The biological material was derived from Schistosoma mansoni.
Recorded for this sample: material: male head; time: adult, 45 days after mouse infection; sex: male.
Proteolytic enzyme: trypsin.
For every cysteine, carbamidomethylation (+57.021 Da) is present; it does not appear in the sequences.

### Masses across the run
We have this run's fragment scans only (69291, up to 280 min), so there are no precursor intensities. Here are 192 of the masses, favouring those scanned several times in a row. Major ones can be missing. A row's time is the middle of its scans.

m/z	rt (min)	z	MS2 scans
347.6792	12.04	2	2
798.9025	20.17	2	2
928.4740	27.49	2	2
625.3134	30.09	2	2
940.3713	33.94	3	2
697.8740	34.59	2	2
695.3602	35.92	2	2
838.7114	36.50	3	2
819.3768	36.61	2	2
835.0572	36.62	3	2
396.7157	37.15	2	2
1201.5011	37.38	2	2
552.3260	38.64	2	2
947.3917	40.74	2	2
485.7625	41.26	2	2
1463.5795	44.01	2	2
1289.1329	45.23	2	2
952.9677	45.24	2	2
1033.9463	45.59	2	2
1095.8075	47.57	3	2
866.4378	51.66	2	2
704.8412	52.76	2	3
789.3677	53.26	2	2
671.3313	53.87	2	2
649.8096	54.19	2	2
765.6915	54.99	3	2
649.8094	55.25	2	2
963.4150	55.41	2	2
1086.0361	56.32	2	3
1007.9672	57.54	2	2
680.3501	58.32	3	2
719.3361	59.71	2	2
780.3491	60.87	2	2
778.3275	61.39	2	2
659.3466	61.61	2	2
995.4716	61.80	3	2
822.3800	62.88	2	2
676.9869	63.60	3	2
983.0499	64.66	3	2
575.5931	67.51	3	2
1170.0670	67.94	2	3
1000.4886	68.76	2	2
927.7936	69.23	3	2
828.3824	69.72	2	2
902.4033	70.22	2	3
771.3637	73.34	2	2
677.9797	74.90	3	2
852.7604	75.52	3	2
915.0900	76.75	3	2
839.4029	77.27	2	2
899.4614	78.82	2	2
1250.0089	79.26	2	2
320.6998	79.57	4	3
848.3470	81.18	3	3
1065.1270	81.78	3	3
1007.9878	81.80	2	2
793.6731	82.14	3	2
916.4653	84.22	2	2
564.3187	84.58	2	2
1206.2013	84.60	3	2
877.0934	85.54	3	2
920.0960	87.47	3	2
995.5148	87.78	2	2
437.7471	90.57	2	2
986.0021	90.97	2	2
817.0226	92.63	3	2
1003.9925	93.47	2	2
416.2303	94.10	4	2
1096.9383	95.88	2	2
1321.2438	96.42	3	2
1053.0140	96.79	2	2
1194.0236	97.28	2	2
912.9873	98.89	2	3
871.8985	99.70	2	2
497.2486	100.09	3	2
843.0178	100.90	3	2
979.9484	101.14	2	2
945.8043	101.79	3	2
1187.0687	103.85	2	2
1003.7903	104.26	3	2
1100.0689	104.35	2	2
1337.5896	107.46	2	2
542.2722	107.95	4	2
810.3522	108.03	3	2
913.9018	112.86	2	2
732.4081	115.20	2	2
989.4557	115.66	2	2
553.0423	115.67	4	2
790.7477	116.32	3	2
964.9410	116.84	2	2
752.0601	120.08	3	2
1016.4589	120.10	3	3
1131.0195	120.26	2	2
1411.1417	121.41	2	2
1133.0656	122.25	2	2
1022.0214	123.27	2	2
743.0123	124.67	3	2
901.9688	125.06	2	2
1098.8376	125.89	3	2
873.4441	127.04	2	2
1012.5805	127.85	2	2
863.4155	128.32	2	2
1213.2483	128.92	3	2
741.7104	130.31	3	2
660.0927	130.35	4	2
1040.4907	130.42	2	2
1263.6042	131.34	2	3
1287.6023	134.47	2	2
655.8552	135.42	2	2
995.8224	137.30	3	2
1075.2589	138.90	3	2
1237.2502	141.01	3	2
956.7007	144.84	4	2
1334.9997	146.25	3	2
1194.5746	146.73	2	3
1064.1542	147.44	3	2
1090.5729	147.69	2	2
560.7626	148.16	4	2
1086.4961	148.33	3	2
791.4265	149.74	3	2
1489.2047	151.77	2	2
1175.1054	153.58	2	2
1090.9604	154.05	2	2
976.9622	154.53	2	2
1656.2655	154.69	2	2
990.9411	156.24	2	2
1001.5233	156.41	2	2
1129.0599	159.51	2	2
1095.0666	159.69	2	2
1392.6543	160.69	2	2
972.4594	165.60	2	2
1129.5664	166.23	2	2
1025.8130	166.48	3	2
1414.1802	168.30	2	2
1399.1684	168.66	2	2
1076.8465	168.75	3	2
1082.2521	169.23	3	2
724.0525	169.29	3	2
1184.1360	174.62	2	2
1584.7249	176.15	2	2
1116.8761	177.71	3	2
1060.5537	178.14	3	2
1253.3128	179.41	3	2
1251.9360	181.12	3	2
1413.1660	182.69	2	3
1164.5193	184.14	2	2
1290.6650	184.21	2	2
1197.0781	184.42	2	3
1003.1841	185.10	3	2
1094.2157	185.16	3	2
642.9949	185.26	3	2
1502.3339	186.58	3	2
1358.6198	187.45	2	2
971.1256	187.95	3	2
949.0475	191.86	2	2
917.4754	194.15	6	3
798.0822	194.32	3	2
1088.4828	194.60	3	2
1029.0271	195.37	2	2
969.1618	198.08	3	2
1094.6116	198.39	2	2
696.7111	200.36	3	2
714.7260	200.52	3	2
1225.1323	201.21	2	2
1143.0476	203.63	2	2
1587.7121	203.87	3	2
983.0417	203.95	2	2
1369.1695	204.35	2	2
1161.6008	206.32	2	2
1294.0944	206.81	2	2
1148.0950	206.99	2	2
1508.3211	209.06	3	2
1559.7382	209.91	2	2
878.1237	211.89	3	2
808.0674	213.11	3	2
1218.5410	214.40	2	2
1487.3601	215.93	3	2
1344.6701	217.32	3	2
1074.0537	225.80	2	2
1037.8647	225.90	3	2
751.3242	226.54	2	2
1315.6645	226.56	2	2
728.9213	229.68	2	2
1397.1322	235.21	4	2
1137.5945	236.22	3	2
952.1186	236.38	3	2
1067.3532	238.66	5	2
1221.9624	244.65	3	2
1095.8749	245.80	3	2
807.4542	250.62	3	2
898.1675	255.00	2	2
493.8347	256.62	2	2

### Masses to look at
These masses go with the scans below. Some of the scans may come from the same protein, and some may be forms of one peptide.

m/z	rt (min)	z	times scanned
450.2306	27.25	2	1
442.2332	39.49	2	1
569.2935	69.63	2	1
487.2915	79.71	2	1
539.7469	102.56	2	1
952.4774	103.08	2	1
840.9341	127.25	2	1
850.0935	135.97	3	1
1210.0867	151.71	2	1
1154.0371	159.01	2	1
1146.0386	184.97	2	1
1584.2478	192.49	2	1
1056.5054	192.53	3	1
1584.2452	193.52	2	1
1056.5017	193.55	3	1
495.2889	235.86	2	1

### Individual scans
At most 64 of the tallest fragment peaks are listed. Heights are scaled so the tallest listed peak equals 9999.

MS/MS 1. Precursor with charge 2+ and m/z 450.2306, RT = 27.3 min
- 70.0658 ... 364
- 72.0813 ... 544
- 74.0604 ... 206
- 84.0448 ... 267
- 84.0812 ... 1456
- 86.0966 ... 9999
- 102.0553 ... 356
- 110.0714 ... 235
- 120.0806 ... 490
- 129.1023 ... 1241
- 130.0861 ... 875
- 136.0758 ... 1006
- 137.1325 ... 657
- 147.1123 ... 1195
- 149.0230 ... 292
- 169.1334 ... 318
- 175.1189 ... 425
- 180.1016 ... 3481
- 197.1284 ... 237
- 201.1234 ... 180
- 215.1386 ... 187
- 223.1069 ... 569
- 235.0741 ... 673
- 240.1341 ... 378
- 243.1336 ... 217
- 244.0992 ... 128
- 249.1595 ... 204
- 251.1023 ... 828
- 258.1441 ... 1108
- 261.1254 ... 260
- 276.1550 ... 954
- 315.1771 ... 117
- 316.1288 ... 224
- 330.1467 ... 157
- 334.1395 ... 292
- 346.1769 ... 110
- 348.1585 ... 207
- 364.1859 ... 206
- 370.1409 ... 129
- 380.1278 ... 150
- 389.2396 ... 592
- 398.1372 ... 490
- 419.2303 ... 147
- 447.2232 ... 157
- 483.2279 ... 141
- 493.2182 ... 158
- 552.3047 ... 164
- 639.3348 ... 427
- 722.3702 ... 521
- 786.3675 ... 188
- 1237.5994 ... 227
Ranking:
1. IM(ox)SYIEK, 99%
Labelled peaks: immonium L/I (86.0966) | immonium K-NH3 (84.0812) | y1-H2O (129.1023) | y1 (147.1123) | y2-H2O (258.1441) | immonium Y (136.0758) | y2 (276.1550) | y1-NH3 (130.0861) | internal SY (251.1023) | internal M(ox)S (235.0741) | y3 (389.2396) | internal SY-CO (223.1069) | y6-CH4SO (722.3702) | internal M(ox)SY (398.1372) | y5 (639.3348) | immonium E (102.0553) | immonium E-H2O (84.0448) | b2 (261.1254) | b2-CH4SO (197.1284) | internal IE (243.1336) | b3 (348.1585) | internal SYI (364.1859) | y6 (786.3675) | internal IE-CO (215.1386) | y4 (552.3047) | b3-H2O (330.1467) | b4-CH4SO (447.2232) | internal M(ox)SY-H2O (380.1278) | internal SYI-H2O (346.1769)

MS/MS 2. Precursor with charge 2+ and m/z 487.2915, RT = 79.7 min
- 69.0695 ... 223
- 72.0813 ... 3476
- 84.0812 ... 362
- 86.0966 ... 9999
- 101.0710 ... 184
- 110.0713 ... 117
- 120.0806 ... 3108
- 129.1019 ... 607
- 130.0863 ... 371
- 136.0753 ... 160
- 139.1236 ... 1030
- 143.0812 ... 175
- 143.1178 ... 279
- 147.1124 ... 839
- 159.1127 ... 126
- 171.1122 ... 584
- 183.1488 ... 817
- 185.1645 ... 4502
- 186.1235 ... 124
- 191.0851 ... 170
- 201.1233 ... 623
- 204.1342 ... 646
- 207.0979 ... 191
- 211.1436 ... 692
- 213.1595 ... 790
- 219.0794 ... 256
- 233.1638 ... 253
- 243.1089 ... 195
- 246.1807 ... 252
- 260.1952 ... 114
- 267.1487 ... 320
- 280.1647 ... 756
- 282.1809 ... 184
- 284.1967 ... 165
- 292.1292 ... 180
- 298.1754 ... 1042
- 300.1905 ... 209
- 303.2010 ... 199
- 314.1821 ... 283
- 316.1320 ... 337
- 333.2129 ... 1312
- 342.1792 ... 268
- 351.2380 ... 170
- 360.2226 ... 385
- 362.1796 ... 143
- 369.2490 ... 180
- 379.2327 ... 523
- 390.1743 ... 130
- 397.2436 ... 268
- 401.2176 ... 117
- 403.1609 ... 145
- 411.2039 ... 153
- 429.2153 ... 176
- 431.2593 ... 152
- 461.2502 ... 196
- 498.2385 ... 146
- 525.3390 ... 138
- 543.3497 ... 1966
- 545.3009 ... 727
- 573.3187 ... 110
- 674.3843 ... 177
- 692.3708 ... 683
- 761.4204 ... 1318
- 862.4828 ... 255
Ranking:
1. VISMPISVK, 99%
Labelled peaks: immonium L/I (86.0966) | a2 (185.1645) | immonium V (72.0813) | y5 (543.3497) | y7 (761.4204) | y3 (333.2129) | internal PIS (298.1754) | y1 (147.1124) | internal PI-CO (183.1488) | b2 (213.1595) | internal PIS-H2O (280.1647) | internal PI (211.1436) | internal IS (201.1233) | y1-H2O (129.1019) | y1-NH3 (130.0863) | immonium K-NH3 (84.0812) | internal SMP (316.1320) | internal PISV (397.2436) | internal SM (219.0794) | y2 (246.1807) | b3 (300.1905) | b3-H2O (282.1809) | y6 (674.3843) | internal ISMP (429.2153) | internal SM-CO (191.0851) | y5-H2O (525.3390)

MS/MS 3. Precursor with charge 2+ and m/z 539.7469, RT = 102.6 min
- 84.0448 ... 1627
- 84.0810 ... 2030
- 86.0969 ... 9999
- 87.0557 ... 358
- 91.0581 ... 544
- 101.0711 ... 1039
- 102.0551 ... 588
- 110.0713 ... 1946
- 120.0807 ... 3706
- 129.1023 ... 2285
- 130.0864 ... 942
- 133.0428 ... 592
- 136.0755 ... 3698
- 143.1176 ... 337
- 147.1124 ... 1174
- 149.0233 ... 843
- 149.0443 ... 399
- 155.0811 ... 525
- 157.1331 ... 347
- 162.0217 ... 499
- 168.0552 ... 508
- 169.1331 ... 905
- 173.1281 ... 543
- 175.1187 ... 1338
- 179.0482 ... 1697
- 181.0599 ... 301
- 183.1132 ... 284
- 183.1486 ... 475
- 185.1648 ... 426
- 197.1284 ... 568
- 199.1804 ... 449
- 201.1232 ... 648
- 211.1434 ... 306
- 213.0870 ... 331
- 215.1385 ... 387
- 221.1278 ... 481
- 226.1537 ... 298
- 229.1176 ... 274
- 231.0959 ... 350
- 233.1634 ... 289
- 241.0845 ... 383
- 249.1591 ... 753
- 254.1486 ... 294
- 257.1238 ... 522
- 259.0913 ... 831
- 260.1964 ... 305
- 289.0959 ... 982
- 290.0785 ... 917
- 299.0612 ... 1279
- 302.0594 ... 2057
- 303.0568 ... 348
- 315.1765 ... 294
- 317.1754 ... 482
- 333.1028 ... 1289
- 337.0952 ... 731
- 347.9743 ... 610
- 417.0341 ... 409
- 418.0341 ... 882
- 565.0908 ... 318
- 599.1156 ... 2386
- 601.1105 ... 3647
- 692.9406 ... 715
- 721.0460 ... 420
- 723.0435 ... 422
Ranking: no reliable match

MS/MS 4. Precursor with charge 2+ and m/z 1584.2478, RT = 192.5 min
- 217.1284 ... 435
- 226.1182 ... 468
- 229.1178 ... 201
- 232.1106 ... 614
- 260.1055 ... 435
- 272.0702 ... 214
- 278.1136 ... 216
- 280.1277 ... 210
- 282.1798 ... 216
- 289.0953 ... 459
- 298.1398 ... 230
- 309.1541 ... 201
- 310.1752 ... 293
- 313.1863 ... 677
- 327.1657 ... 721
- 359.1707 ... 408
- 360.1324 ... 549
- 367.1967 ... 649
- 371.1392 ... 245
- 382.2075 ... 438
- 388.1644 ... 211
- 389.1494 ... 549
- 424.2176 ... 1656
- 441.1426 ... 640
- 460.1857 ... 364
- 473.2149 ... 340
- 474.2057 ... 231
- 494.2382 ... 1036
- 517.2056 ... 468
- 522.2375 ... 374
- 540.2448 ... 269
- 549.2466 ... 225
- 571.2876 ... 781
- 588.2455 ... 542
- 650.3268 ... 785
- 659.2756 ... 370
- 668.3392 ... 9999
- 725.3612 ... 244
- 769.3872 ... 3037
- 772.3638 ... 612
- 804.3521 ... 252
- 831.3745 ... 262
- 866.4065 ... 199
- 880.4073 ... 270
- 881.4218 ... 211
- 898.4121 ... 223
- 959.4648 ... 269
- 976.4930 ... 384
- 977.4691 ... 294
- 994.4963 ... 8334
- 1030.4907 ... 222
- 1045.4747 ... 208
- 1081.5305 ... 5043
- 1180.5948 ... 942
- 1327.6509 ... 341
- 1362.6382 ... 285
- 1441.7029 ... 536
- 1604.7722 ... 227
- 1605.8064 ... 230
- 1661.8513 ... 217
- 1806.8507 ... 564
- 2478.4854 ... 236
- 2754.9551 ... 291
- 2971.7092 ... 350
Ranking:
1. IAQCVEAGSFWINSYNFVSPQTPFGGYK, 99%
Labelled peaks: y6 (668.3392) | y9 (994.4963) | y10 (1081.5305) | y7 (769.3872) | y4 (424.2176) | y11 (1180.5948) | y5 (571.2876) | internal PQT (327.1657) | b3 (313.1863) | y3 (367.1967) | internal CV-CO (232.1106) | b7 (772.3638) | internal CVE (389.1494) | internal AQC (360.1324) | y13 (1441.7029) | internal QCVE (517.2056) | internal PQ (226.1182) | internal QC (289.0953) | internal CV (260.1055) | internal PFGG (359.1707) | y9-H2O (976.4930) | internal CVEA (460.1857) | b4 (473.2149) | y9-NH3 (977.4691) | y2 (310.1752) | b12 (1362.6382) | internal CVE-H2O (371.1392) | y14 (1604.7722) | b9-H2O (898.4121) | internal YN (278.1136) | internal QCV (388.1644) | b10-H2O (1045.4747) | internal PQT-H2O (309.1541) | internal VE (229.1178)

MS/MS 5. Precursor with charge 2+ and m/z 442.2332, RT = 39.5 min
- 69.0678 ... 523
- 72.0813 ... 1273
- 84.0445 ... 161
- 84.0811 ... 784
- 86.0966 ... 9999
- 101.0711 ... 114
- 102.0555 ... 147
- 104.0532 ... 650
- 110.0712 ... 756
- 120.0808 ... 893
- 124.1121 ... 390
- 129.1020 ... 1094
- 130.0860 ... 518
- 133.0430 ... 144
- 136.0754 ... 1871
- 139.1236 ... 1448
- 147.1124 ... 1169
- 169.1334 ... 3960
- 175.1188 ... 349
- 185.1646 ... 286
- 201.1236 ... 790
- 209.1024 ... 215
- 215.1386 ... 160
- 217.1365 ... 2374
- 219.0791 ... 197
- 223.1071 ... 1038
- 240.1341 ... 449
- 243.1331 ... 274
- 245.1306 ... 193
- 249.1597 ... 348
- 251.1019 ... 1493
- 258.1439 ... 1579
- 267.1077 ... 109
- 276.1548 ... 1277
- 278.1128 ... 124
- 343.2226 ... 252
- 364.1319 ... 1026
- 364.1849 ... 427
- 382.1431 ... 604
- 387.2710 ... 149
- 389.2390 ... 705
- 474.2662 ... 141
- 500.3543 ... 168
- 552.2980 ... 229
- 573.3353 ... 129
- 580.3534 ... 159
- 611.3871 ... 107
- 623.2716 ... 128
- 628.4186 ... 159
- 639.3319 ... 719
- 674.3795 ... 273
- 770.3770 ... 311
Against scan 1, this peptide measures about 15.99 Da lighter. Shared peaks include that scan's y1, y2, y3, y4 and y5. Shifted by that mass: scan 1's b2 to 245.1306, y6 to 770.3770.
Ranking:
1. IMSYIEK, 99%
Labelled peaks: immonium L/I (86.0966) | a2 (217.1365) | immonium Y (136.0754) | y2-H2O (258.1439) | internal SY (251.1019) | y2 (276.1548) | y1 (147.1124) | y1-H2O (129.1020) | internal SY-CO (223.1071) | internal MSY-H2O (364.1319) | immonium K-NH3 (84.0811) | y5 (639.3319) | y3 (389.2390) | immonium M (104.0532) | internal MSY (382.1431) | y1-NH3 (130.0860) | internal SYI (364.1849) | y6 (770.3770) | internal IE (243.1331) | y4 (552.2980) | internal MS (219.0791) | b2 (245.1306) | immonium E-H2O (84.0445) | internal IE-CO (215.1386) | immonium E (102.0555)

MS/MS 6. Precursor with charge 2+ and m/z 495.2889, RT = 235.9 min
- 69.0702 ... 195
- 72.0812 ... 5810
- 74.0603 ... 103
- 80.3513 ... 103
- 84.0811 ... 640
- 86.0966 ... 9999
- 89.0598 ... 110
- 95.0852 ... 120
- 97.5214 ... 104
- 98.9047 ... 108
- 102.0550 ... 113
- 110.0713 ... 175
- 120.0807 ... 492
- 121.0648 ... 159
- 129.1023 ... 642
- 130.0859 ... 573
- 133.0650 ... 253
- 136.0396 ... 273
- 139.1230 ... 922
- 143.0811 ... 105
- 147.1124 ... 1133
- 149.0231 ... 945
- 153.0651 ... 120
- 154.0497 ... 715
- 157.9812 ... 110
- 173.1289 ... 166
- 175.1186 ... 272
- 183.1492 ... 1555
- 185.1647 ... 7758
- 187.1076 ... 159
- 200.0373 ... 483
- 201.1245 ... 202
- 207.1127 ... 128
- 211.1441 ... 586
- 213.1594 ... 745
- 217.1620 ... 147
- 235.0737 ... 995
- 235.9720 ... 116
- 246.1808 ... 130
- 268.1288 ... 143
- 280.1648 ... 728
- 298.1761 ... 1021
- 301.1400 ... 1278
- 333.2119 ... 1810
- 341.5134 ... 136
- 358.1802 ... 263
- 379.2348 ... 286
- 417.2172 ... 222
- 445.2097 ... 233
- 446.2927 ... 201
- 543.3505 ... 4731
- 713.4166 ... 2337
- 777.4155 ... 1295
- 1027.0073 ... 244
Compared with scan 2, this peptide measures about 15.99 Da heavier. The peaks in common include that scan's b2, y1, y2, y3 and y5. Shifted by that mass: scan 2's y7 to 777.4155.
Ranking:
1. VISM(ox)PISVK, 99%
Labelled peaks: immonium L/I (86.0966) | a2 (185.1647) | immonium V (72.0812) | y5 (543.3505) | y7-CH4SO (713.4166) | y3 (333.2119) | internal PI-CO (183.1492) | y7 (777.4155) | y1 (147.1124) | internal PIS (298.1761) | internal SM(ox) (235.0737) | b2 (213.1594) | internal PIS-H2O (280.1648) | y1-H2O (129.1023) | immonium K-NH3 (84.0811) | internal PI (211.1441) | y1-NH3 (130.0859) | internal M(ox)PI (358.1802) | internal ISM(ox)P (445.2097) | internal IS (201.1245) | y4 (446.2927) | internal IS-CO (173.1289) | internal SV (187.1076) | y2 (246.1808)

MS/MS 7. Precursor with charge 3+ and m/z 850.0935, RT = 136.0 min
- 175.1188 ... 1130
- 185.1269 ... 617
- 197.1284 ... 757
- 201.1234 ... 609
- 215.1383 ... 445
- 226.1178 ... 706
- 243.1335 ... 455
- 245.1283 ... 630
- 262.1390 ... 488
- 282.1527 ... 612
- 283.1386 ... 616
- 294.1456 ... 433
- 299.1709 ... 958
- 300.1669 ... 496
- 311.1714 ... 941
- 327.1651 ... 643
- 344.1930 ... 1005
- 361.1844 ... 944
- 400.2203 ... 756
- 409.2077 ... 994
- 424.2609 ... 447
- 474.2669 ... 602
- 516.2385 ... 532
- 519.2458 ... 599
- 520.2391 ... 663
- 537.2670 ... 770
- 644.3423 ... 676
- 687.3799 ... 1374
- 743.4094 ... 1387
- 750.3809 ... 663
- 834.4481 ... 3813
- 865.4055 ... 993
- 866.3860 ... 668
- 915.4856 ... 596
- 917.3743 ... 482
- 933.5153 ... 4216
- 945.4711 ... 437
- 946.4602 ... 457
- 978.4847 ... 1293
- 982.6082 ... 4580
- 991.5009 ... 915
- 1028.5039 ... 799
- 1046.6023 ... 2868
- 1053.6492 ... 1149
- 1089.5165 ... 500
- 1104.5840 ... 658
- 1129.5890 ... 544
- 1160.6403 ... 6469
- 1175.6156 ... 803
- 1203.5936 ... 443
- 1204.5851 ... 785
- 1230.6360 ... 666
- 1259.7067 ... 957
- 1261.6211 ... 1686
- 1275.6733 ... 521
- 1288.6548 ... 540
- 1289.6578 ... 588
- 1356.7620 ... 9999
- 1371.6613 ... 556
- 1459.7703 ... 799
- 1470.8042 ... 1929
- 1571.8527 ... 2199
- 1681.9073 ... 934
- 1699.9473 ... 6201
Ranking:
1. KVGDPFVSDTIQGPQ(deam)IDNVQFDK, 60%
2. KVGDPFVSDTIQGPQIDNVQFDK picked at isotope +1, 20%
3. KVGDPFVSDTIQ(deam)GPQIDNVQFDK, 15%
Labelled peaks (top candidate): y11 (1261.6211) | b7 (743.4094) | y8 (978.4847) | y3 (409.2077) | y7 (865.4055) | b10-H2O (1028.5039) | y10 (1204.5851) | y4 (537.2670) | b4 (400.2203) | b6 (644.3423) | y4-NH3 (520.2391) | y6 (750.3809) | y12-H2O (1371.6613) | y9-H2O (1089.5165) | y2 (262.1390) | b9 (945.4711)

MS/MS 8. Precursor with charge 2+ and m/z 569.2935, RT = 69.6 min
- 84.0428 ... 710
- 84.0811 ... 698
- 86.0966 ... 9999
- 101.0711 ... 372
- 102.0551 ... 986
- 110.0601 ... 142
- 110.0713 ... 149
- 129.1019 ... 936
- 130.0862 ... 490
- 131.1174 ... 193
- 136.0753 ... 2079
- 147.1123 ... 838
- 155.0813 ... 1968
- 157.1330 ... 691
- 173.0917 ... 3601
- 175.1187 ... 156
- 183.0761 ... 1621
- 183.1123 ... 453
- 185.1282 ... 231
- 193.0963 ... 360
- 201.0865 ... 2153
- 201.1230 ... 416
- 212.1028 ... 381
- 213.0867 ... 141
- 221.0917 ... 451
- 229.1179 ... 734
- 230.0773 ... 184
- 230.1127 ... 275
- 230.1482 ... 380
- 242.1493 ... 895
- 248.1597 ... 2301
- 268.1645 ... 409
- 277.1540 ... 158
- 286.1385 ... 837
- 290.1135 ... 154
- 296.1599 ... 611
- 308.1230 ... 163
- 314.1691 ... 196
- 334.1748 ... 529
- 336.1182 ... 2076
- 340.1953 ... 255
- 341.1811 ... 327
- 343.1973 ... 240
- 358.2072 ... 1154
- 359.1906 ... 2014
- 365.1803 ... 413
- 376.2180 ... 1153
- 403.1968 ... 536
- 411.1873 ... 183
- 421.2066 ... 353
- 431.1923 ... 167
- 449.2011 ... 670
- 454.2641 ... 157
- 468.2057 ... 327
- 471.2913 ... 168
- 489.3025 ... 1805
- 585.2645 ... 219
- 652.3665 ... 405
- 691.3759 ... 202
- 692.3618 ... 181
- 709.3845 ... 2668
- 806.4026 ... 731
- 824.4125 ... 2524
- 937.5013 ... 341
Ranking:
1. EALDGYLQTK, 99%
Labelled peaks: immonium L/I (86.0966) | a2 (173.0917) | y6 (709.3845) | y7 (824.4125) | y2 (248.1597) | b2 (201.0865) | immonium Y (136.0753) | internal DGY (336.1182) | y3-NH3 (359.1906) | y4 (489.3025) | b2-H2O (183.0761) | y3-H2O (358.2072) | y3 (376.2180) | a1 (102.0551) | y1-H2O (129.1019) | internal LQ (242.1493) | y1 (147.1123) | internal LDG (286.1385) | internal LD (229.1179) | y7-H2O (806.4026) | immonium E-H2O (84.0428) | immonium K-NH3 (84.0811) | internal AL-CO (157.1330) | internal LDGY (449.2011) | b3-H2O (296.1599) | internal GYL (334.1748) | y1-NH3 (130.0862) | internal GY (221.0917) | internal LD-CO (201.1230) | y5 (652.3665) | internal QT-H2O (212.1028) | y2-H2O (230.1482) | immonium Q (101.0711) | internal GY-CO (193.0963) | y8 (937.5013) | b5-H2O (468.2057) | internal QT (230.1127) | internal LQT (343.1973) | internal AL (185.1282) | y6-H2O (691.3759) | b3 (314.1691) | b4-H2O (411.1873) | y6-NH3 (692.3618) | y4-H2O (471.2913) | internal YL (277.1540)

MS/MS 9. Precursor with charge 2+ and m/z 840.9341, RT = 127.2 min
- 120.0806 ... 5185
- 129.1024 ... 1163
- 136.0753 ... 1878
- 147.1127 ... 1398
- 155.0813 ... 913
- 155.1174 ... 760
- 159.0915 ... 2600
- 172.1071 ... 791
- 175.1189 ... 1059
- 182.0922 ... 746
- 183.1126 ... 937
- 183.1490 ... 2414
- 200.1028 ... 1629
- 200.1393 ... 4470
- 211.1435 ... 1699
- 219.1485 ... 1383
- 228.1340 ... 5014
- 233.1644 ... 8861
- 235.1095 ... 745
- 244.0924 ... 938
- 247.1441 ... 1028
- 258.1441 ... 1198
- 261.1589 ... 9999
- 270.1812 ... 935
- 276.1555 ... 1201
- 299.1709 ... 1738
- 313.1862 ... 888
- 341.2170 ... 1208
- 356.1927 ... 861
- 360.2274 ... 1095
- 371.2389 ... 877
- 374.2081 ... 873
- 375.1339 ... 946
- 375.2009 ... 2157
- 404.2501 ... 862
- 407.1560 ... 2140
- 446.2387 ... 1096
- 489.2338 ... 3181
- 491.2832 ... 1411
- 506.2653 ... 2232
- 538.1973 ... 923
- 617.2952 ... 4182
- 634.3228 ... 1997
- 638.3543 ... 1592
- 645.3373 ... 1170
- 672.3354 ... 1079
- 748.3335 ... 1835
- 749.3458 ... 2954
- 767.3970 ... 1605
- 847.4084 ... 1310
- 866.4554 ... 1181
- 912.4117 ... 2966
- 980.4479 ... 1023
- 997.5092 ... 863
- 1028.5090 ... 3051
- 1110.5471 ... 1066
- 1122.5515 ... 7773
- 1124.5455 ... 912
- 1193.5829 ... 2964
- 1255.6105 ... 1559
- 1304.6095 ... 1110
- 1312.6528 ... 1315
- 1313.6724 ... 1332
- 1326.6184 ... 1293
Ranking:
1. IFVQAPIYDQMVEK, 99%
Labelled peaks: b2 (261.1589) | a2 (233.1644) | y9 (1122.5515) | immonium F (120.0806) | internal VQ (228.1340) | internal VQ-CO (200.1393) | y5-NH3 (617.2952) | y4-NH3 (489.2338) | y7 (912.4117) | y10 (1193.5829) | y6 (749.3458) | internal PI-CO (183.1490) | y4 (506.2653) | internal FVQ (375.2009) | internal YDQ (407.1560) | y5 (634.3228) | immonium Y (136.0753) | internal PIYDQM (748.3335) | internal VQA (299.1709) | internal PI (211.1435) | internal QA (200.1028) | y1 (147.1127) | internal FV-CO (219.1485) | y2 (276.1555) | y2-H2O (258.1441) | y1-H2O (129.1024) | y11-NH3 (1304.6095) | internal FVQA (446.2387) | b3 (360.2274) | internal FV (247.1441) | internal DQM (375.1339) | internal DQ (244.0924) | internal YDQM (538.1973) | internal PIY (374.2081) | internal QA-CO (172.1071)

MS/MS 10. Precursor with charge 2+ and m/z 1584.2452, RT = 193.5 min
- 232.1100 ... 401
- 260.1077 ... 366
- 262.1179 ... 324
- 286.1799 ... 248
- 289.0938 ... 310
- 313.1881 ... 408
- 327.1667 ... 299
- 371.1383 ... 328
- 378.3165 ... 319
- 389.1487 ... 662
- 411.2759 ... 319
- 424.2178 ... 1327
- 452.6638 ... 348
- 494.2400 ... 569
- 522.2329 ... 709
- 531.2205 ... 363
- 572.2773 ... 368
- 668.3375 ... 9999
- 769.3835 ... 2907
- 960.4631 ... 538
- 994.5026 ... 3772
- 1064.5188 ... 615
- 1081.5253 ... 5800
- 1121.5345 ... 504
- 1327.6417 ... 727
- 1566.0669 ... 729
Same precursor as scan 4. The peaks in common include scan 4's b3, y4, y6, y7, y9 and y10.
Ranking:
1. IAQCVEAGSFWINSYNFVSPQTPFGGYK, 90%
Labelled peaks: y6 (668.3375) | y10 (1081.5253) | y9 (994.5026) | y7 (769.3835) | y4 (424.2178) | y12 (1327.6417) | internal PFGGY (522.2329) | internal CVE (389.1487) | y10-NH3 (1064.5188) | b3 (313.1881) | b5 (572.2773) | internal CVE-H2O (371.1383) | internal NF (262.1179) | internal QC (289.0938) | internal PQT (327.1667)

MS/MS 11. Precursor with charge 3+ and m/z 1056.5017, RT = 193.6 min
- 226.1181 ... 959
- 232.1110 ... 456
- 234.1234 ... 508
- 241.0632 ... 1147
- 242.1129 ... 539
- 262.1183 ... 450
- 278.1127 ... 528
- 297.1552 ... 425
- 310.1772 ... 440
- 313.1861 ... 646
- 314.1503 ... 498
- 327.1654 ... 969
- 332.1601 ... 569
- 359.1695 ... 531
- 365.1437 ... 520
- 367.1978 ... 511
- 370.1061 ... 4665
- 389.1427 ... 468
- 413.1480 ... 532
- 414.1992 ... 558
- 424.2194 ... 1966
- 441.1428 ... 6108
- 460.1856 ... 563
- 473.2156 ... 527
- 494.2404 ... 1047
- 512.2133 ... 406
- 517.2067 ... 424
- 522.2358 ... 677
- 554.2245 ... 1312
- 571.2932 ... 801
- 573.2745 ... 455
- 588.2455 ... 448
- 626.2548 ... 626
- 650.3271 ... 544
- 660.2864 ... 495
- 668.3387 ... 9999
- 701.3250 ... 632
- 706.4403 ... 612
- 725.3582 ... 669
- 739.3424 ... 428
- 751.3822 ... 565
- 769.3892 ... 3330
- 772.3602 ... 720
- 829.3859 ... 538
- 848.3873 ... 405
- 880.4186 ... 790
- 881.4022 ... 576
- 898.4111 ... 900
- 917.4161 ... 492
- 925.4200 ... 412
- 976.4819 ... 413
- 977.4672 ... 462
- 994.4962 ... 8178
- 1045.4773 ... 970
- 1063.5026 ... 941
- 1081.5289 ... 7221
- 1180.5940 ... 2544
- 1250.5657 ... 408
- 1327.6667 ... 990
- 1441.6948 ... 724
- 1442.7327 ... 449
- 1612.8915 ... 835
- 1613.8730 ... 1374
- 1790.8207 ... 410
Same neutral mass as scan 4, at another charge. Recurring here: that scan's y4, y5, y6, y7, y9, y10, y11 and y13.
Ranking:
1. IAQCVEAGSFWINSYNFVSPQTPFGGYK, 99%
Labelled peaks: y6 (668.3387) | y9 (994.4962) | y10 (1081.5289) | y7 (769.3892) | y11 (1180.5940) | y4 (424.2194) | y12 (1327.6667) | b10-H2O (1045.4773) | internal PQT (327.1654) | internal PQ (226.1181) | b10 (1063.5026) | b9-H2O (898.4111) | y5 (571.2932) | y8-NH3 (880.4186) | y13 (1441.6948) | b7 (772.3602) | internal PFGGY (522.2358) | b3 (313.1861) | b6 (701.3250) | y7-H2O (751.3822) | internal CVEA (460.1856) | internal SPQT (414.1992) | b8 (829.3859) | internal PFGG (359.1695) | internal YN (278.1127) | b4 (473.2156) | internal NSY (365.1437) | y3 (367.1978) | internal NF-CO (234.1234) | y9-NH3 (977.4672) | internal NF (262.1183) | y2 (310.1772) | internal QCVE (517.2067) | y9-H2O (976.4819) | internal SYNF (512.2133)

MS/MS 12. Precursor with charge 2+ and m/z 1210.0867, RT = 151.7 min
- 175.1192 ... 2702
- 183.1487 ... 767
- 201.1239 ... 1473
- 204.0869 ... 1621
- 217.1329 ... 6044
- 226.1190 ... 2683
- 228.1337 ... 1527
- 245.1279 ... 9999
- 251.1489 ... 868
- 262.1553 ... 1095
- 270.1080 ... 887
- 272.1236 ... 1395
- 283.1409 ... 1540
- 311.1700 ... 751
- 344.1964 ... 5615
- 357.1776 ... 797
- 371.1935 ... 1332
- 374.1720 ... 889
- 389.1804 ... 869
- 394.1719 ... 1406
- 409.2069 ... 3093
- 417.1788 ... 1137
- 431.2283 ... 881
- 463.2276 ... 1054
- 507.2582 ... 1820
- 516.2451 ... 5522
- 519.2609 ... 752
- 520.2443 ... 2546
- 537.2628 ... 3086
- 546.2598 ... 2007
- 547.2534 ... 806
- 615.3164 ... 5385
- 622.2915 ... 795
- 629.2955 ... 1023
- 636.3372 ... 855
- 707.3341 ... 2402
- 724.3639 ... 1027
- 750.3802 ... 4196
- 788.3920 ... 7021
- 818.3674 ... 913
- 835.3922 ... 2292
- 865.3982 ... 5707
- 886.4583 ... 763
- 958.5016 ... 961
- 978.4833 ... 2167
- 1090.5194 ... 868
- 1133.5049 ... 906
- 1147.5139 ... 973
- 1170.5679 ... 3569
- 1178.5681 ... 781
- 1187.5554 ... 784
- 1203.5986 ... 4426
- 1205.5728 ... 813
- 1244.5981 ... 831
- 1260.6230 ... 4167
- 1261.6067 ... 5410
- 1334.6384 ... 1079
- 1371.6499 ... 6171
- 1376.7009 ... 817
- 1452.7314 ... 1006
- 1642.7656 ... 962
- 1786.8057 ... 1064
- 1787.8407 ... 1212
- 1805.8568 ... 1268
Ranking:
1. VGDPFVSDTIQGPQIDNVQFDK, 99%
Labelled peaks: y12-NH3 (1371.6499) | y7 (865.3982) | internal PFV (344.1964) | b5 (516.2451) | b6 (615.3164) | y10 (1203.5986) | y6 (750.3802) | y11 (1260.6230) | y3 (409.2069) | y4 (537.2628) | y4-NH3 (520.2443) | y8 (978.4833) | internal QGP (283.1409) | b3 (272.1236) | y16-NH3 (1787.8407) | internal GDPF (417.1788) | internal GDP (270.1080) | internal PFVS (431.2283) | y5 (636.3372) | internal QID (357.1776) | y11-NH3^2 (622.2915) | y4-H2O (519.2609)

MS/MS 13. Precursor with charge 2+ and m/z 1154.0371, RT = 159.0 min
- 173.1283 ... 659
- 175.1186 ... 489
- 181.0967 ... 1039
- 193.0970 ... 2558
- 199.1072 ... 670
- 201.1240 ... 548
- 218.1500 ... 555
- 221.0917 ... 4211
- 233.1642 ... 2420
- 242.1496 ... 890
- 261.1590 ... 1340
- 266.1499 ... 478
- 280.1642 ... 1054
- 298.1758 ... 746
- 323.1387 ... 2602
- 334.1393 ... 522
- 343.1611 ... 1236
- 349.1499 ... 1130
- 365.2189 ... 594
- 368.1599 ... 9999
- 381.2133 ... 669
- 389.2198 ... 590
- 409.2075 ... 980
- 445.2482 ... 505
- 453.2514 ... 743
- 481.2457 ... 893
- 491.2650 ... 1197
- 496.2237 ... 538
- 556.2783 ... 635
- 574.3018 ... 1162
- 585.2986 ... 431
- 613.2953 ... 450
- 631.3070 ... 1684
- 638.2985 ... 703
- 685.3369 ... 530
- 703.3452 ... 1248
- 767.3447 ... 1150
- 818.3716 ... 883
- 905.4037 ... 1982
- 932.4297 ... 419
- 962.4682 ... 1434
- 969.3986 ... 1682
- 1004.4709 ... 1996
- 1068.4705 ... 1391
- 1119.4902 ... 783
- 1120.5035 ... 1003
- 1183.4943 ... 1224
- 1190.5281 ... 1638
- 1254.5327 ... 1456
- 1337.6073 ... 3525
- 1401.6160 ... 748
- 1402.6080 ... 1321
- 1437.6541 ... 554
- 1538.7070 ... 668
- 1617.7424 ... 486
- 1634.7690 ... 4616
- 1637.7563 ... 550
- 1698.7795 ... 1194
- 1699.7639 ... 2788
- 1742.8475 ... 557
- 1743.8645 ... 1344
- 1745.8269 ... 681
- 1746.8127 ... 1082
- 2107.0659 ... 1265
Ranking:
1. GYFIQPTVFADVSDEM(ox)CIAK, 99%
Labelled peaks: b3 (368.1599) | y15-CH4SO (1634.7690) | b2 (221.0917) | y12-CH4SO (1337.6073) | a2 (193.0970) | y9-CH4SO (1004.4709) | y16-NH3^2 (905.4037) | internal PTVFAD (631.3070) | y8 (969.3986) | y11 (1254.5327) | y9 (1068.4705) | y6-CH4SO (703.3452) | y10 (1183.4943) | y4 (491.2650) | y15 (1698.7795) | y5-CH4SO (574.3018) | y6 (767.3447) | internal PTV-H2O (280.1642) | b4 (481.2457) | y7-CH4SO (818.3716) | y12 (1401.6160) | internal PTV (298.1758) | a4 (453.2514) | y5 (638.2985) | internal FIQ (389.2198) | y2 (218.1500) | y2-NH3 (201.1240) | internal FAD (334.1393) | internal PTVF (445.2482)

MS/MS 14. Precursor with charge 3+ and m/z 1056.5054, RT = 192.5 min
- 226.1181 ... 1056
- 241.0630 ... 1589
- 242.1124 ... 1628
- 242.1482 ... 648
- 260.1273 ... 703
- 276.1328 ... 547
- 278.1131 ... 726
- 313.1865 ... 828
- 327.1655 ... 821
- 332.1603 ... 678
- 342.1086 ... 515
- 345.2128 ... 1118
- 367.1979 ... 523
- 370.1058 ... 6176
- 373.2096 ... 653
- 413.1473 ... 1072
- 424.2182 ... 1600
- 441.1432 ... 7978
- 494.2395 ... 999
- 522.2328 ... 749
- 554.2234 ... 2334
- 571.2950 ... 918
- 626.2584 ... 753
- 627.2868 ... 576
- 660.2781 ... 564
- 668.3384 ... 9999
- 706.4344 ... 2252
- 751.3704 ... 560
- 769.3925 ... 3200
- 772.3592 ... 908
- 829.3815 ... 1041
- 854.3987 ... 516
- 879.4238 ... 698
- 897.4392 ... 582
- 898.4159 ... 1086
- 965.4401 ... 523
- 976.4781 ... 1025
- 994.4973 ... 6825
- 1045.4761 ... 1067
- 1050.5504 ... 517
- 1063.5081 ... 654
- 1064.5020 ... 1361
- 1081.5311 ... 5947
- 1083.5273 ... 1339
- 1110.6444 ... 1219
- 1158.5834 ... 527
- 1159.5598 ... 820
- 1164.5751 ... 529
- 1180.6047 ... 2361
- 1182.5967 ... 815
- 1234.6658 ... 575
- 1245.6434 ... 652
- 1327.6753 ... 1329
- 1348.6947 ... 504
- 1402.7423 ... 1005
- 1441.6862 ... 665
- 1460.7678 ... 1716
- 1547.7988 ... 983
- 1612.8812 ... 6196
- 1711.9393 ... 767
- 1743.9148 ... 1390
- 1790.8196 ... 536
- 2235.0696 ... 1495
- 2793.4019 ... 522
Same precursor as scan 11. The peaks in common include that scan's y5, y6, y7, y9, y10, y11, y12 and y13.
Ranking:
1. IAQCVEAGSFWINSYNFVSPQTPFGGYK, 99%
Labelled peaks: y6 (668.3384) | y9 (994.4973) | y10 (1081.5311) | y7 (769.3925) | y11 (1180.6047) | y4 (424.2182) | y19-NH3 (2235.0696) | y10-NH3 (1064.5020) | y12 (1327.6753) | b9-H2O (898.4159) | b10-H2O (1045.4761) | internal PQ (226.1181) | b8 (829.3815) | y9-H2O (976.4781) | y5 (571.2950) | b7 (772.3592) | b3 (313.1865) | internal PQT (327.1655) | internal PFGGY (522.2328) | internal YN (278.1131) | y8-H2O (879.4238) | y13 (1441.6862) | b10 (1063.5081) | y8 (897.4392) | y7-H2O (751.3704) | y3 (367.1979)
Looks chimeric with: TTGIVLDSGDGVTHTVPIYEGYALPHAILR (3+), giving b4 (373.2096) | y6 (706.4344) | y10 (1110.6444) | y12 (1402.7423) | y14 (1612.8812) | y15 (1711.9393)

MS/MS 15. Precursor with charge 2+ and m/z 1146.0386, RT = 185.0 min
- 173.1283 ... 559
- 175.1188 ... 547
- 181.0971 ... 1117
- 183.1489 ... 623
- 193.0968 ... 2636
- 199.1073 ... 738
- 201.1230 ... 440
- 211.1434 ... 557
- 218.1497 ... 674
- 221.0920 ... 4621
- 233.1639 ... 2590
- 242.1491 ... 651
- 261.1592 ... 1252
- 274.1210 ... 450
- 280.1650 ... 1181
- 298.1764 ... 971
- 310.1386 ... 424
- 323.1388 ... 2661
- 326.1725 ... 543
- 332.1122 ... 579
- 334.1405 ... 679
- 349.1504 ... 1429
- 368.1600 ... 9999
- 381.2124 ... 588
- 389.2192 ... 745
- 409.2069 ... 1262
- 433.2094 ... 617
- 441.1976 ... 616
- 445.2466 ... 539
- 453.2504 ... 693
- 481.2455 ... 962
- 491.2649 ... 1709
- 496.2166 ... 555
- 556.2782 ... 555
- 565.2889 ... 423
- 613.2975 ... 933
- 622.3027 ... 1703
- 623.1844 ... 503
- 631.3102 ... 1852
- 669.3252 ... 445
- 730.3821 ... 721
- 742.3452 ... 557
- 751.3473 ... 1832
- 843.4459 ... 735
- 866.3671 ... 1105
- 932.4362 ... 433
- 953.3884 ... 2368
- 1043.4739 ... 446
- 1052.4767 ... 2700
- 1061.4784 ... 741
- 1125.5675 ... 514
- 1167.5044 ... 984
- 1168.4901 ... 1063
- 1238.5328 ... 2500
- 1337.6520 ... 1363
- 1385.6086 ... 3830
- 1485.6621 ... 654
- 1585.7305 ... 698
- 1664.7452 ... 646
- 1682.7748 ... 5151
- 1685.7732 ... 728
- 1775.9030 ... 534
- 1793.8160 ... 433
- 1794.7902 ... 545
Compared with scan 13, this peptide measures about 16.00 Da lighter. Recurring here: that scan's b2, b3, b4, y2 and y4. Moved by the same mass: scan 13's y5 to 622.3027, y6 to 751.3473, y9 to 1052.4767, y10 to 1167.5044, y11 to 1238.5328.
Ranking:
1. GYFIQPTVFADVSDEMCIAK, 99%
Labelled peaks: b3 (368.1600) | y15 (1682.7748) | b2 (221.0920) | y12 (1385.6086) | y9 (1052.4767) | a2 (193.0968) | internal FI-CO (233.1639) | y11 (1238.5328) | internal PTVFAD (631.3102) | y6 (751.3473) | y4 (491.2649) | y5 (622.3027) | internal FI (261.1592) | internal PTV-H2O (280.1650) | internal PT-H2O (181.0971) | y7 (866.3671) | y10 (1167.5044) | internal PTV (298.1764) | b4 (481.2455) | internal FIQ (389.2192) | internal PT (199.1073) | y14 (1585.7305) | a4 (453.2504) | internal FAD (334.1405) | y2 (218.1497) | internal IQ (242.1491) | y15-H2O (1664.7452) | internal VFAD (433.2094) | internal PTVF (445.2466) | internal CI (274.1210) | y2-NH3 (201.1230) | y16-NH3 (1793.8160)

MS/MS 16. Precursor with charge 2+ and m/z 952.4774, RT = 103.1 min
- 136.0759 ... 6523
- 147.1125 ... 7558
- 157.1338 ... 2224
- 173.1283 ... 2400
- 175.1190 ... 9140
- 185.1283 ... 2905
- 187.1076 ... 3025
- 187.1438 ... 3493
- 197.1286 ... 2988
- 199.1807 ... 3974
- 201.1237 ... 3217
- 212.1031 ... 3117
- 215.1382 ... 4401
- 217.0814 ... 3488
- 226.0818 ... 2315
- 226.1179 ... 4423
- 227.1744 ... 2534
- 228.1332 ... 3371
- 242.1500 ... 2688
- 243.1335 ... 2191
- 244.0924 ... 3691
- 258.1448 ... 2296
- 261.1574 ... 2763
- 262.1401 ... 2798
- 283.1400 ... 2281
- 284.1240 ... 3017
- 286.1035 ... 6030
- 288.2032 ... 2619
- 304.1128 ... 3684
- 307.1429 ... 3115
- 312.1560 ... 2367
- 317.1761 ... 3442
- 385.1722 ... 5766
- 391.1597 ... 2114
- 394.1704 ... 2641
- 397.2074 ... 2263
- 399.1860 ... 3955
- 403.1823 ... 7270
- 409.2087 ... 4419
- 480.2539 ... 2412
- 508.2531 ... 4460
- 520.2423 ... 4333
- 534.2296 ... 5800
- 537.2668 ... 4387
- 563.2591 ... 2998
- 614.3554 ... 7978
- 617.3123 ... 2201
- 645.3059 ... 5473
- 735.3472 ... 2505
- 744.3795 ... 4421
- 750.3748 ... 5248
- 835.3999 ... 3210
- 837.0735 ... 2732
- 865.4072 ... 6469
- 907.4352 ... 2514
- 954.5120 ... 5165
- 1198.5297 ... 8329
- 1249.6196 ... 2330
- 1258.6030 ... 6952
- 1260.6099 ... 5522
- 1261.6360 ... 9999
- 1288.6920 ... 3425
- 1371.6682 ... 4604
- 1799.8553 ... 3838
Compared with scan 12, the neutral mass is about 515.22 Da lighter. The peaks in common include that scan's y3, y4, y6, y7 and y11.
Ranking:
1. VSDTIQGPQIDNVQFDK, 99%
Labelled peaks: y1 (147.1125) | b4 (403.1823) | y7 (865.4072) | internal SDT-H2O (286.1035) | b4-H2O (385.1722) | y11 (1260.6099) | y6 (750.3748) | y3 (409.2087) | y4 (537.2668) | y4-NH3 (520.2423) | internal SDT (304.1128) | b2 (187.1076) | b3-H2O (284.1240) | y2 (262.1401) | internal QGP (283.1400) | internal QFD (391.1597)

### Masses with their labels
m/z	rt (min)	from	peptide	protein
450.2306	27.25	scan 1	IM(ox)SYIEK	Aldehyde dehydrogenase,putative (G4LWI3)
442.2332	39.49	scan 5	IMSYIEK	Aldehyde dehydrogenase,putative (G4LWI3)
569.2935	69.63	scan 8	EALDGYLQTK	Aldehyde dehydrogenase,putative (G4LWI3)
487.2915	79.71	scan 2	VISMPISVK	Aldehyde dehydrogenase,putative (G4LWI3)
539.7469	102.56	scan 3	unknown	-
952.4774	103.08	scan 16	VSDTIQGPQIDNVQFDK	Aldehyde dehydrogenase,putative (G4LWI3)
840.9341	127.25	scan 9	IFVQAPIYDQMVEK	Aldehyde dehydrogenase,putative (G4LWI3)
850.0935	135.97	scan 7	KVGDPFVSDTIQGPQ(deam)IDNVQFDK (modification uncertain)	Aldehyde dehydrogenase,putative (G4LWI3)
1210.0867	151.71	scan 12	VGDPFVSDTIQGPQIDNVQFDK	Aldehyde dehydrogenase,putative (G4LWI3)
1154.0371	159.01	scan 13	GYFIQPTVFADVSDEM(ox)CIAK	Aldehyde dehydrogenase,putative (G4LWI3)
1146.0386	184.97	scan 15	GYFIQPTVFADVSDEMCIAK	Aldehyde dehydrogenase,putative (G4LWI3)
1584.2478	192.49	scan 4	IAQCVEAGSFWINSYNFVSPQTPFGGYK	Aldehyde dehydrogenase,putative (G4LWI3)
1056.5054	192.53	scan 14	IAQCVEAGSFWINSYNFVSPQTPFGGYK	Aldehyde dehydrogenase,putative (G4LWI3)
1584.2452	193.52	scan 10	IAQCVEAGSFWINSYNFVSPQTPFGGYK	Aldehyde dehydrogenase,putative (G4LWI3)
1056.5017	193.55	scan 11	IAQCVEAGSFWINSYNFVSPQTPFGGYK	Aldehyde dehydrogenase,putative (G4LWI3)
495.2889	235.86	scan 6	VISM(ox)PISVK	Aldehyde dehydrogenase,putative (G4LWI3)

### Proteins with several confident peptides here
- Scans 1, 2, 4, 5, 6, 7, 8, 9, 10, 11, 12, 13, 14, 15 and 16: 9 peptides of Aldehyde dehydrogenase,putative (G4LWI3). These scans cover residues 299-312, 321-350, 369-388, 433-460 and 471-489 of its 491 residues.